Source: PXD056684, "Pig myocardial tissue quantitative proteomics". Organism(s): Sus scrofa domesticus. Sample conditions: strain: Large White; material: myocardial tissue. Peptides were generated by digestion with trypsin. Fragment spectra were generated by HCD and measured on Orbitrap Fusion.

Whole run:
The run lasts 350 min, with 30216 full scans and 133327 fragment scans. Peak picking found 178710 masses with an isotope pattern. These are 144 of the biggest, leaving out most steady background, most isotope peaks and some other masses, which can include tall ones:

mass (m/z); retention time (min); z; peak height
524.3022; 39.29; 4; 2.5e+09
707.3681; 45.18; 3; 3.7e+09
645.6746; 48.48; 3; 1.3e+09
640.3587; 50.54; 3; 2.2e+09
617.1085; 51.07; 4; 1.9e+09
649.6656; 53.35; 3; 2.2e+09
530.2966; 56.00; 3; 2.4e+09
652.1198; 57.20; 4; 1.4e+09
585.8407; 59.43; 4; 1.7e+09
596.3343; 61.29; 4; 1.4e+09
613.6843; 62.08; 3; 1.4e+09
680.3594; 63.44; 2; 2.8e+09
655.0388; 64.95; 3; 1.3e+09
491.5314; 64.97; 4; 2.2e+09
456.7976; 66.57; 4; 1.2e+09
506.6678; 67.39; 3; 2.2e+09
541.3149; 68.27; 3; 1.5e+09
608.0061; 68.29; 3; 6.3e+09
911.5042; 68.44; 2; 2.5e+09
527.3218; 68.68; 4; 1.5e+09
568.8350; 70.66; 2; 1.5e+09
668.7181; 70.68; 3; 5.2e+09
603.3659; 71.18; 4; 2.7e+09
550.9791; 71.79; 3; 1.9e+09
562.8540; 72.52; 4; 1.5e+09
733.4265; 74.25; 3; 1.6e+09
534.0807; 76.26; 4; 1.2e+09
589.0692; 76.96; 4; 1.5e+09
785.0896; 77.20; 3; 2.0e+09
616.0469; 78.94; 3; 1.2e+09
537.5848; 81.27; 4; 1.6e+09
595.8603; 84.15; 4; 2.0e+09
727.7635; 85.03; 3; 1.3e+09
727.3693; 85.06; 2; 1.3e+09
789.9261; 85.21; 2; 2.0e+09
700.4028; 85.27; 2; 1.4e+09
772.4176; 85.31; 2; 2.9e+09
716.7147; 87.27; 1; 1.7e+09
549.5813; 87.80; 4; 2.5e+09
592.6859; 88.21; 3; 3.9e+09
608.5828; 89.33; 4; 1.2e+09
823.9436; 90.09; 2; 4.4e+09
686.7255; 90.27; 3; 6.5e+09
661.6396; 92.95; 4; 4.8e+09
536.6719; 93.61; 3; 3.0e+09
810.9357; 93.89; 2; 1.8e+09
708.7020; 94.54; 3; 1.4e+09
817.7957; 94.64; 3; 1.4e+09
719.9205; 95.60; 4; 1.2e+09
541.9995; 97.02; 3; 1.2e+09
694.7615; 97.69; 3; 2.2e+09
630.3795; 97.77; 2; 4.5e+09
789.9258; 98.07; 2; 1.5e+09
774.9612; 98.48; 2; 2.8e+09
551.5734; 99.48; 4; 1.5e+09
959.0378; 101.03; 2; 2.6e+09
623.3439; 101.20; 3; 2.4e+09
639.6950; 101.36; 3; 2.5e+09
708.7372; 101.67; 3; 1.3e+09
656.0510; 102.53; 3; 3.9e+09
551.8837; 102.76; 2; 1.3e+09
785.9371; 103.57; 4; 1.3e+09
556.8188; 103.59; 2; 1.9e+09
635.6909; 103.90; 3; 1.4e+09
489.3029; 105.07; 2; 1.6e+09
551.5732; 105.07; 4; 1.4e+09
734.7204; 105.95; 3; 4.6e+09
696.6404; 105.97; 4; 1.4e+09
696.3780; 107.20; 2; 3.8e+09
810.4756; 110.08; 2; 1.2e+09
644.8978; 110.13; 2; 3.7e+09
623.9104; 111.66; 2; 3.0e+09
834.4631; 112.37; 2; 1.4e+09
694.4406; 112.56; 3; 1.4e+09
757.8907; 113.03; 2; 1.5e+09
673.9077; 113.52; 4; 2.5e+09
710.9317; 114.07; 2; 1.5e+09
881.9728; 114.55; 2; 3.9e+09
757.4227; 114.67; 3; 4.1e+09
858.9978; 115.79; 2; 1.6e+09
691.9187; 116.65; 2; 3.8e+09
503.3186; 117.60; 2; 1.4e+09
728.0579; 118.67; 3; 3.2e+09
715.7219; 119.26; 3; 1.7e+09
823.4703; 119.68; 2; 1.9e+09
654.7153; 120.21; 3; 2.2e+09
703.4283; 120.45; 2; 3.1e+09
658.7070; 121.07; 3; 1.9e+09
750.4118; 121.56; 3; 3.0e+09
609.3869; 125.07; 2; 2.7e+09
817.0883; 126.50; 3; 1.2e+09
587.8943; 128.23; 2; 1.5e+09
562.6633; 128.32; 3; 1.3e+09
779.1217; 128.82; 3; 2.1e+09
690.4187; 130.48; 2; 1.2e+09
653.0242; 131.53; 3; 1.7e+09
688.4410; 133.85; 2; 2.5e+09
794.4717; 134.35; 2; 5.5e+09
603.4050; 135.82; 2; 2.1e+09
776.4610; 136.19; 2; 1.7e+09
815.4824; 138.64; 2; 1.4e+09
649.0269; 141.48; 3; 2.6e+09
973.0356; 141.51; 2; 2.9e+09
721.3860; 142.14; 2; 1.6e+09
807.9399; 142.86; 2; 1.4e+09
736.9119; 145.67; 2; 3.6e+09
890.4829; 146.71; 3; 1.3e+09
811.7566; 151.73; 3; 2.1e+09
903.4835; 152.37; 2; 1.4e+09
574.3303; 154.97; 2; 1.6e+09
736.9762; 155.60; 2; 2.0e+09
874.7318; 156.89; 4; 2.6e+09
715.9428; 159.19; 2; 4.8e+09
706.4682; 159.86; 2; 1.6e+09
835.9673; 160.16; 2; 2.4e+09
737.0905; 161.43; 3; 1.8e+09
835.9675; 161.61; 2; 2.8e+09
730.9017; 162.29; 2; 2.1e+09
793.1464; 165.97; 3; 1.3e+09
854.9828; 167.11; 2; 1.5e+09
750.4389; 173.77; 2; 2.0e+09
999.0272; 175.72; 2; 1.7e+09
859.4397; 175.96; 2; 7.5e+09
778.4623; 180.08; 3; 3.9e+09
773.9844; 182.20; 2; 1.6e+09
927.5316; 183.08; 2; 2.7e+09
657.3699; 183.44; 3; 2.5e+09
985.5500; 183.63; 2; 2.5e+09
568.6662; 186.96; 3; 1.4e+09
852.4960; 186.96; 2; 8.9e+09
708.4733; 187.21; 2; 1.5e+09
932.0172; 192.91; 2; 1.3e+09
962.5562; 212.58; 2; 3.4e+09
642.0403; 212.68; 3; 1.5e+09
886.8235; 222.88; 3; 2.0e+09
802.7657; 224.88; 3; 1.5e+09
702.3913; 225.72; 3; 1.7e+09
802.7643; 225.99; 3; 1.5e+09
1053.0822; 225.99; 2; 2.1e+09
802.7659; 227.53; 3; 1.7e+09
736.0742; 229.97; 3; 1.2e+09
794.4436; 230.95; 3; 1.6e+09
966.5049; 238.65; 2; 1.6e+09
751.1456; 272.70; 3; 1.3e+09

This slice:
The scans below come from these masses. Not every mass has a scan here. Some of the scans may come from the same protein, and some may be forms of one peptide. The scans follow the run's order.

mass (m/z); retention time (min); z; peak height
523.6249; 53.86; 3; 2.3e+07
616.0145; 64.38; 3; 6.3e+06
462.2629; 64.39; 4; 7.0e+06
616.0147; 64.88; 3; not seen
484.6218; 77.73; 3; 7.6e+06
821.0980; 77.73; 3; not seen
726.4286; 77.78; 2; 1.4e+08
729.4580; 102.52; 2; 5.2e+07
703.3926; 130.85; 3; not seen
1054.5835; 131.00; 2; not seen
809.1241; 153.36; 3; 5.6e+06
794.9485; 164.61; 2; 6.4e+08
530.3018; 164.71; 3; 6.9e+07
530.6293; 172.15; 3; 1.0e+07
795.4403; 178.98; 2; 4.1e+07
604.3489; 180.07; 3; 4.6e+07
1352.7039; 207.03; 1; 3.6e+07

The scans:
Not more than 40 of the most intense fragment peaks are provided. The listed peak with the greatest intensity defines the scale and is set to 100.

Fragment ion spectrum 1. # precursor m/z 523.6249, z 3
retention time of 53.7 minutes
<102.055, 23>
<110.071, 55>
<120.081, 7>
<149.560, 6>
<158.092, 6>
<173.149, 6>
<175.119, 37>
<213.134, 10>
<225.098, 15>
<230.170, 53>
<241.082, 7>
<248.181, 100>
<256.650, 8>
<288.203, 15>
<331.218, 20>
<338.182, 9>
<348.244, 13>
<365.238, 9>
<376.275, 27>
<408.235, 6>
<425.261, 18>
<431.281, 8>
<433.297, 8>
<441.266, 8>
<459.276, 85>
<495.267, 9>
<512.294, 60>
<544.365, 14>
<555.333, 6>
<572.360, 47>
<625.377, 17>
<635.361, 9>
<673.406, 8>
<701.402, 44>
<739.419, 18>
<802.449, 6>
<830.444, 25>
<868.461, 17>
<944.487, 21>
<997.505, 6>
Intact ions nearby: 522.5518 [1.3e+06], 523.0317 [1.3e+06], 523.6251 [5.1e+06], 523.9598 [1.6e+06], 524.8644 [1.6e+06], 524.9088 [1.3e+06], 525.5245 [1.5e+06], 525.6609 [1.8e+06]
Possible peptides:
1) (+229.16)-TQLEENISHLR (high, 99%)
Peaks accounted for: immonium E 102.055, immonium H 110.071, y1-NH3 158.092, y1 175.119, y3++ 213.134, internal-SH 225.098, whole tag 230.170, y4++ 256.650, y2 288.203, b1 331.218, internal-ISH 338.182, y3-NH3 408.235, y3 425.261, a2 431.281, b2-H2O 441.266, b2 459.276, y4-NH3 495.267, y4 512.294, a3 544.365, b3-NH3 555.333, b3 572.360, y5 625.377, a4 673.406, b4 701.402, y6 739.419, a5 802.449, b5 830.444, y7 868.461, b6 944.487, y8 997.505

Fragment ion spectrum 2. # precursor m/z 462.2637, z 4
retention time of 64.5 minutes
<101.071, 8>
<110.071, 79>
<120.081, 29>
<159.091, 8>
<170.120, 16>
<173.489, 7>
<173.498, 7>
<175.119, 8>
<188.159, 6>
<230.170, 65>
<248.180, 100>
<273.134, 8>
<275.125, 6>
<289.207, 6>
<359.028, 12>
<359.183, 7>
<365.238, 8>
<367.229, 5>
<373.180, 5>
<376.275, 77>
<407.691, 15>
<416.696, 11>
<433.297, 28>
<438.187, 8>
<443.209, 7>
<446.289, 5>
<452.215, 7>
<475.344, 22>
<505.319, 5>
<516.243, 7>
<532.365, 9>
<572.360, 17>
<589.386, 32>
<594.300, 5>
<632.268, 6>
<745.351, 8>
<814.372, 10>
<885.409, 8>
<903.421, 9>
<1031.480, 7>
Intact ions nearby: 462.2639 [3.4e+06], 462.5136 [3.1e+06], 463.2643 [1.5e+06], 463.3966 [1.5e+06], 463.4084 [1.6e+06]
Possible peptides:
1) NWHHGLSAQILNVK(+229.16) (high, 99%)
Peaks accounted for: immonium Q 101.071, immonium H 110.071, immonium W 159.091, whole tag 230.170, a2 273.134, internal-HH 275.125, b6++ 373.180, y1 376.275, b7-H2O++ 407.691, b7++ 416.696, b3 438.187, b8-H2O++ 443.209, b8++ 452.215, y2 475.344, b9++ 516.243, y3-NH3 572.360, y3 589.386, b5 632.268, b6 745.351, b7-H2O 814.372, b8-H2O 885.409, b8 903.421, b9 1031.480

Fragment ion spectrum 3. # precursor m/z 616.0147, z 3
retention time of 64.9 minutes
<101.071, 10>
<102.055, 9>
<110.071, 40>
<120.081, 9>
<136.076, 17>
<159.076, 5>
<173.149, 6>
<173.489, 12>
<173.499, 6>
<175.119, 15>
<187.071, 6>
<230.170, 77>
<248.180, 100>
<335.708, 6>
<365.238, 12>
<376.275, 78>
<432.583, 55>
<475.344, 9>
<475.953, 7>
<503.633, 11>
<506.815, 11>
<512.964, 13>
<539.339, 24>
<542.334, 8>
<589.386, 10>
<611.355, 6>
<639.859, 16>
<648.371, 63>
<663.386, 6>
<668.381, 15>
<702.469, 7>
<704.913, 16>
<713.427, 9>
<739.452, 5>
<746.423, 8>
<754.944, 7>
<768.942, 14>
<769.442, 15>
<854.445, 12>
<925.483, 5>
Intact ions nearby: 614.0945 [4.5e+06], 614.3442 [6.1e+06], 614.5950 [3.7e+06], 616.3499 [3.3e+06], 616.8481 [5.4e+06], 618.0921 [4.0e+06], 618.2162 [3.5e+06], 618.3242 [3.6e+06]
Same neutral mass as scan 2, in a different charge state and at about the same time. The peaks in common include that scan's y1, y2 and y3.
Possible peptides:
1) NWHHGLSAQILNVK(+229.16) (medium, 80%)
2) something else (very low, 20%)
Peaks accounted for: immonium Q 101.071, immonium H 110.071, whole tag 230.170, y1 376.275, y2 475.344, y8-H2O++ 542.334, y3 589.386, y4 702.469

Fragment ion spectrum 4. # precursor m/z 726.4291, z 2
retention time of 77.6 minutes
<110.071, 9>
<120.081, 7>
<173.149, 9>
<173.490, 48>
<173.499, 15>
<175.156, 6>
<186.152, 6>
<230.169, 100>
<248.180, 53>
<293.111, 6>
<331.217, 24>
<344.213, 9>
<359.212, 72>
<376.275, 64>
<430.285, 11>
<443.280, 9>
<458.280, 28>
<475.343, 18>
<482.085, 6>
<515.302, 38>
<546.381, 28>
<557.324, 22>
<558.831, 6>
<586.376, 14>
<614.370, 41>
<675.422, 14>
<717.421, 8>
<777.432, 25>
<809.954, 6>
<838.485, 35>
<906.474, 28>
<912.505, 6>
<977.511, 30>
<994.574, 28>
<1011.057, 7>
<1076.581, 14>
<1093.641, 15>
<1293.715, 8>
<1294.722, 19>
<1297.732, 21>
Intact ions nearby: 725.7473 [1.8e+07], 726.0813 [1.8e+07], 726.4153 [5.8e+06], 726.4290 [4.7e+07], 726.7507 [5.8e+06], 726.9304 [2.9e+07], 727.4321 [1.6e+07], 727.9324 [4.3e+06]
Possible peptides:
1) (+229.16)-EVGVYEAVK(+229.16) (high, 99%)
Peaks accounted for: whole tag 230.169, internal-YE 293.111, a1 331.217, b1 359.212, y1 376.275, a2 430.285, b2 458.280, y2 475.343, b3 515.302, y3 546.381, a4 586.376, b4 614.370, y4 675.422, precursor-H2O++ 717.421, b5 777.432, y5 838.485, b6 906.474, b7 977.511, y7 994.574, b8 1076.581, y8 1093.641

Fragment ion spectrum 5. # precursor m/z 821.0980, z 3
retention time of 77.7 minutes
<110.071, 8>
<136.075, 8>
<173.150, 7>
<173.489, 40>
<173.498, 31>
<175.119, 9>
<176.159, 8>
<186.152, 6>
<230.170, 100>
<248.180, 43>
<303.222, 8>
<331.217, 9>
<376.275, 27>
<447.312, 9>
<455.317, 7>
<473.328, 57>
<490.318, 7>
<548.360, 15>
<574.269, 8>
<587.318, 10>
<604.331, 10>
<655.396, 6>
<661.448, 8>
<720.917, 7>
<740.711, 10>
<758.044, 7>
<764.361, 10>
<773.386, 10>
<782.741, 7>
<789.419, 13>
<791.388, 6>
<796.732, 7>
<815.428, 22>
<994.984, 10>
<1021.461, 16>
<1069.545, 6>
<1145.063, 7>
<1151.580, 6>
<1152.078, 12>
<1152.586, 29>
Possible peptides:
1) (+229.16)-TSWC(+57.02)QEMYSQTK(+229.16)PK(+229.16) (high, 99%)
Peaks accounted for: immonium Y 136.075, whole tag 230.170, a1 303.222, b1 331.217, y1 376.275, y2-H2O 455.317, y2 473.328, b3 604.331, y7++ 655.396, y8++ 720.917, b4 764.361, precursor-NH3+++ 815.428, b12++ 994.984, b6 1021.461

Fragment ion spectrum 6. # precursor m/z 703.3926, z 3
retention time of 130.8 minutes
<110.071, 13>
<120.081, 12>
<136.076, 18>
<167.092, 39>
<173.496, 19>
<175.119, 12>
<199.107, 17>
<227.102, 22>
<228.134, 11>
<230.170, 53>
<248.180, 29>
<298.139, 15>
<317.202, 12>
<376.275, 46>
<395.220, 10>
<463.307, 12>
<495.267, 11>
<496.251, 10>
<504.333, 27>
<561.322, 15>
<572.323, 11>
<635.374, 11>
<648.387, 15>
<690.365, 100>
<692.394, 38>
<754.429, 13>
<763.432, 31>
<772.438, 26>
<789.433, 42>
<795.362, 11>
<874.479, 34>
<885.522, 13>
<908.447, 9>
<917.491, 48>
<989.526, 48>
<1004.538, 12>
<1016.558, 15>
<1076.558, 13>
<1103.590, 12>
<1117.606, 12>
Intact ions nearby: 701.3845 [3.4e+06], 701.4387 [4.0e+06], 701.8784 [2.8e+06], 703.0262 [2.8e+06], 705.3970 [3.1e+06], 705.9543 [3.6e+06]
Possible peptides:
1) (+229.16)-VNELSLYSVPEGQSK(+229.16) (high, 99%)
Peaks accounted for: immonium Y 136.076, whole tag 230.170, y1 376.275, y2 463.307, b3 572.323, y4 648.387, b5-H2O 754.429, b5 772.438, y6 874.479, b6 885.522, b8-H2O 1117.606

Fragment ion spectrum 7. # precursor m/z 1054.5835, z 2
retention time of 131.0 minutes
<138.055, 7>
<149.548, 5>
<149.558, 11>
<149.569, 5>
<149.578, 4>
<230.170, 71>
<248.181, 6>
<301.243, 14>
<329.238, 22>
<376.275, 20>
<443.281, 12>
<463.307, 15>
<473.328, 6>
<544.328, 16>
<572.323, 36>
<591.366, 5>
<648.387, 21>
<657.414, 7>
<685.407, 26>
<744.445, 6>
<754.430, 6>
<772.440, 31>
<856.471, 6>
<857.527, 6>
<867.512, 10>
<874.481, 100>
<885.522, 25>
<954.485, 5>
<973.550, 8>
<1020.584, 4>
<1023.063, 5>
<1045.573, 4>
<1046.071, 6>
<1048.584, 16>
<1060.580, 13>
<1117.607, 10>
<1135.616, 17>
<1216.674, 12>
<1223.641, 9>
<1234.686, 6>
Same neutral mass as scan 6, in a different charge state and at about the same time. The peaks in common include scan 6's b3, b5, b6, y1, y2, y4 and y6.
Possible peptides:
1) (+229.16)-VNELSLYSVPEGQSK(+229.16) (high, 99%)
Peaks accounted for: whole tag 230.170, a1 301.243, b1 329.238, y1 376.275, b2 443.281, y2 463.307, a3 544.328, b3 572.323, y3 591.366, y4 648.387, a4 657.414, b4 685.407, a5 744.445, b5-H2O 754.430, b5 772.440, y6-H2O 856.471, a6 857.527, b6-H2O 867.512, y6 874.481, b6 885.522, y7 973.550, a7 1020.584, precursor-H2O++ 1045.573, precursor-NH3++ 1046.071, b7 1048.584, y8 1060.580, b8-H2O 1117.607, b8 1135.616, b9-H2O 1216.674, y9 1223.641, b9 1234.686

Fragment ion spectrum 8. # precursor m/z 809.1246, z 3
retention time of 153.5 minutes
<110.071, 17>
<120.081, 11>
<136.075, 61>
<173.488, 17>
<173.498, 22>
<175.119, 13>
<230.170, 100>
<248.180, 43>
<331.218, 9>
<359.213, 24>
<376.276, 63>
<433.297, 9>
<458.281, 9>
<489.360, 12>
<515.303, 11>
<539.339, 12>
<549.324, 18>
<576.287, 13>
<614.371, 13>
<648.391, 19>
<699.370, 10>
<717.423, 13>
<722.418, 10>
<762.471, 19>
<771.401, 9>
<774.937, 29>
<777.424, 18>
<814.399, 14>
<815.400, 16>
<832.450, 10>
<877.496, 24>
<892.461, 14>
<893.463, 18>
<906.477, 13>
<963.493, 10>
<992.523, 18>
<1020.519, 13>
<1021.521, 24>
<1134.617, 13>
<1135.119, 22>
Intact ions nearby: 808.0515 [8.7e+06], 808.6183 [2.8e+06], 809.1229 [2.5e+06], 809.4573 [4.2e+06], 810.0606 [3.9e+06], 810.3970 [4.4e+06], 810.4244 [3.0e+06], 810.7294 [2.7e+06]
Compared with scan 4, this peptide measures about 973.51 Da heavier. Shared peaks include scan 4's b1, b2, b3, b4, b6 and y1.
Possible peptides:
1) (+229.16)-EVGVYEAVK(+229.16)DDSWLK(+229.16) (high, 99%)
Peaks accounted for: immonium Y 136.075, whole tag 230.170, a1 331.218, b1 359.213, y1 376.276, b2 458.281, y2 489.360, b3 515.303, b4 614.371, b9++ 717.423, y4 762.471, b10++ 774.937, b11++ 832.450, y5 877.496, b6 906.477, y6 992.523

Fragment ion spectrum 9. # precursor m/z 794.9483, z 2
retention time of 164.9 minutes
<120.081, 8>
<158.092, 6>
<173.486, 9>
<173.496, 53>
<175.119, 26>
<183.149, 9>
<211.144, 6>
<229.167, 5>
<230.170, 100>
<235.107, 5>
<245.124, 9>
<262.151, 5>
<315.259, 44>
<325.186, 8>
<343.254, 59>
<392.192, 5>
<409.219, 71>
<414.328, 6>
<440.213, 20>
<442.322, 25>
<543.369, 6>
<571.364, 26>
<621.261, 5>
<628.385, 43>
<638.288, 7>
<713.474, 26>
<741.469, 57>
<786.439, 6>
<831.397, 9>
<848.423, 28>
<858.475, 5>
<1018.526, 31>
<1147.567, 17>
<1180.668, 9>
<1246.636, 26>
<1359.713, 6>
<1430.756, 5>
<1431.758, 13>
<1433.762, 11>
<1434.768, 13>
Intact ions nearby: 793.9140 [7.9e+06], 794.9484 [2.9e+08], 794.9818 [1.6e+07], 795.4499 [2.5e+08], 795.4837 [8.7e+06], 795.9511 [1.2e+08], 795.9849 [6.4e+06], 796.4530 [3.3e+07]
Possible peptides:
1) (+229.16)-IVEGLPINDFSR (high, 99%)
Peaks accounted for: immonium F 120.081, y1-NH3 158.092, y1 175.119, internal-LP-CO 183.149, internal-LP 211.144, whole tag 230.170, internal-FS 235.107, y2-NH3 245.124, y2 262.151, a1 315.259, internal-PIN 325.186, b1 343.254, y3-NH3 392.192, y3 409.219, a2 414.328, internal-PIND 440.213, b2 442.322, a3 543.369, b3 571.364, y5-NH3 621.261, b4 628.385, y5 638.288, a5 713.474, b5 741.469, precursor-NH3++ 786.439, y7-NH3 831.397, y7 848.423, y9 1018.526, y10 1147.567, b9 1180.668, y11 1246.636

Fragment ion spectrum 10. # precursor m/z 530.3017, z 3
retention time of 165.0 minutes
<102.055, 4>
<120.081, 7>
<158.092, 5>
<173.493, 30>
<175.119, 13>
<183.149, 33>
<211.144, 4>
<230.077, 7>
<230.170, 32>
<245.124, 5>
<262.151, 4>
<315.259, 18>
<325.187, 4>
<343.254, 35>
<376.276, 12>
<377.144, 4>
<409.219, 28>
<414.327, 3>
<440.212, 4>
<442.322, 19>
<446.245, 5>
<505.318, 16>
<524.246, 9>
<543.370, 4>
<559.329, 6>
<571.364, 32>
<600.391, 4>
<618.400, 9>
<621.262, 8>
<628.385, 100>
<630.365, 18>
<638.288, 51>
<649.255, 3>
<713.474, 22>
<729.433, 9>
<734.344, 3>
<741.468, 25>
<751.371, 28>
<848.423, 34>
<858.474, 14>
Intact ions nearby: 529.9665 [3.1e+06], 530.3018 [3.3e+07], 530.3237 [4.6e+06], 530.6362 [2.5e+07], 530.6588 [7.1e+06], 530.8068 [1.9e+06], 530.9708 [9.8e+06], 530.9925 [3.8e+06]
The same neutral mass as scan 9, at another charge and at about the same time. Recurring here: that scan's b3, b4, b5, y1, y2, y3, y5 and y7.
Possible peptides:
1) (+229.16)-IVEGLPINDFSR (high, 99%)
Peaks accounted for: immonium E 102.055, immonium F 120.081, y1-NH3 158.092, y1 175.119, internal-LP-CO 183.149, internal-LP 211.144, internal-ND 230.077, whole tag 230.170, y2-NH3 245.124, y2 262.151, a1 315.259, internal-PIN 325.187, b1 343.254, internal-NDF 377.144, y3 409.219, a2 414.327, internal-PIND 440.212, b2 442.322, y4 524.246, a3 543.370, b3 571.364, a4 600.391, y5-NH3 621.262, b4 628.385, y5 638.288, a5 713.474, y6-NH3 734.344, b5 741.468, y6 751.371, y7 848.423
Further peaks fit a co-eluting peptide: (+229.16)-SELAVEILEK(+229.16)/3 at m/z 530.32, with y1 376.276, b2 446.245, y2 505.318, b3 559.329, y3 618.400, b4 630.365, b5 729.433, b6 858.474

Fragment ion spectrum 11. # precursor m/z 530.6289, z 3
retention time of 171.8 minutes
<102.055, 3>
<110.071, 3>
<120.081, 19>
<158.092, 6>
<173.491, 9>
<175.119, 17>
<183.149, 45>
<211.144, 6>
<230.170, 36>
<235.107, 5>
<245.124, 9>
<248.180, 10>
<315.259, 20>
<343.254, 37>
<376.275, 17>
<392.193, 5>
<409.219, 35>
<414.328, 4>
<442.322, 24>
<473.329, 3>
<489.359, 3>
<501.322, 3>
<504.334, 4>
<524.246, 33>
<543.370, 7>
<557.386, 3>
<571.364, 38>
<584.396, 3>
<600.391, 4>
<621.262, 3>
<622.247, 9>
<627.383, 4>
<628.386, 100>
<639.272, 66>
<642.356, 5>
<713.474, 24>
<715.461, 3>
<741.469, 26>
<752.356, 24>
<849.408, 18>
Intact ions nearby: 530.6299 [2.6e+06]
Compared with scan 10, this peptide measures about 0.98 Da heavier. Recurring here: scan 10's b1, b2, b3, b4, b5, y1, y3 and y4. Shifted by that mass: scan 10's y5 to 639.272, y6 to 752.356, y7 to 849.408.
Possible peptides:
1) (+229.16)-IVEGLPIN(+0.98)DFSR (high, 99%)
Peaks accounted for: immonium E 102.055, immonium F 120.081, y1-NH3 158.092, y1 175.119, internal-LP-CO 183.149, internal-LP 211.144, whole tag 230.170, internal-FS 235.107, y2-NH3 245.124, a1 315.259, b1 343.254, y3-NH3 392.193, y3 409.219, a2 414.328, b2 442.322, y4 524.246, a3 543.370, b3 571.364, a4 600.391, y5-H2O 621.262, y5-NH3 622.247, b4 628.386, y5 639.272, a5 713.474, b5 741.469, y6 752.356, y7 849.408

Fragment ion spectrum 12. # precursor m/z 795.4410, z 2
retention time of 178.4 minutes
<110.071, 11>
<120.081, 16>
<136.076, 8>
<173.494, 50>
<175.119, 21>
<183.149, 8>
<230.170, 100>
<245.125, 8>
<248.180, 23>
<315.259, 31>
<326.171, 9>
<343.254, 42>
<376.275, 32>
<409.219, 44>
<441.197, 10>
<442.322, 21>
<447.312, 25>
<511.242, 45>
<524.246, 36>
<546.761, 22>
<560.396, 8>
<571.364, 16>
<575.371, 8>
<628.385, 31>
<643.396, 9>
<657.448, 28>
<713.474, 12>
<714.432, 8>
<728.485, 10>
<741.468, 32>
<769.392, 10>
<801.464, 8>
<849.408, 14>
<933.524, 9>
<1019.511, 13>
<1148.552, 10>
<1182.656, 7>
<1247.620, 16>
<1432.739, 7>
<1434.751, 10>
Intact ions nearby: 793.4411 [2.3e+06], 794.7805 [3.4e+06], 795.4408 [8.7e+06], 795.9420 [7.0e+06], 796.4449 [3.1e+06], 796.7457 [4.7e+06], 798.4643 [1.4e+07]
Same neutral mass as scan 11, in a different charge state, but 7 min later. The peaks in common include scan 11's b2, b3, b4, b5, y1, y3, y4 and y7.
Possible peptides:
1) (+229.16)-IVEGLPIN(+0.98)DFSR (high, 99%)
Peaks accounted for: immonium F 120.081, y1 175.119, whole tag 230.170, y2-NH3 245.125, a1 315.259, internal-PIN(+0.98) 326.171, b1 343.254, y3 409.219, internal-PIN(+0.98)D 441.197, b2 442.322, y4 524.246, b3 571.364, b4 628.385, a5 713.474, b5 741.468, y7 849.408, y9 1019.511, y10 1148.552, y11 1247.620

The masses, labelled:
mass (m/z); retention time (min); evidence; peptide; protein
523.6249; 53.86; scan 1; (+229.16)-TQLEENISHLR; APOO
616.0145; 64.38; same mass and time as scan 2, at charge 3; NWHHGLSAQILNVK(+229.16); LIM domain binding 3 (A0A4X1VGZ2)
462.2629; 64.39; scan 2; NWHHGLSAQILNVK(+229.16); LIM domain binding 3 (A0A4X1VGZ2)
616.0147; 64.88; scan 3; NWHHGLSAQILNVK(+229.16) (uncertain); LIM domain binding 3 (A0A4X1VGZ2), if the peptide is right
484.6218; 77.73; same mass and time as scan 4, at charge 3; (+229.16)-EVGVYEAVK(+229.16); MDH1
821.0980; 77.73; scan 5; (+229.16)-TSWC(+57.02)QEMYSQTK(+229.16)PK(+229.16); APOO
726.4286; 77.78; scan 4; (+229.16)-EVGVYEAVK(+229.16); MDH1
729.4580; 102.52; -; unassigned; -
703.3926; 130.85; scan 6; (+229.16)-VNELSLYSVPEGQSK(+229.16); APOO
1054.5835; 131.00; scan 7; (+229.16)-VNELSLYSVPEGQSK(+229.16); APOO
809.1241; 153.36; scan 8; (+229.16)-EVGVYEAVK(+229.16)DDSWLK(+229.16); MDH1
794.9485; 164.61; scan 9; (+229.16)-IVEGLPINDFSR; MDH1
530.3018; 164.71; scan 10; (+229.16)-IVEGLPINDFSR; MDH1
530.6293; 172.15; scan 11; (+229.16)-IVEGLPIN(+0.98)DFSR; MDH1
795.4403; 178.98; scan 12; (+229.16)-IVEGLPIN(+0.98)DFSR; MDH1
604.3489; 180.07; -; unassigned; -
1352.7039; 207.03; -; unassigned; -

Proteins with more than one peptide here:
- Scans 1, 5, 6 and 7: 3 peptides of MICOS complex subunit (APOO, A0A8D1MC70). These scans cover residues 37-51, 58-68 and 75-88 of its 198 residues.
- Scans 4, 8, 9, 10, 11 and 12: 3 peptides of Malate dehydrogenase, cytoplasmic (MDH1, P11708). These scans cover residues 206-220 and 299-310 of its 334 residues.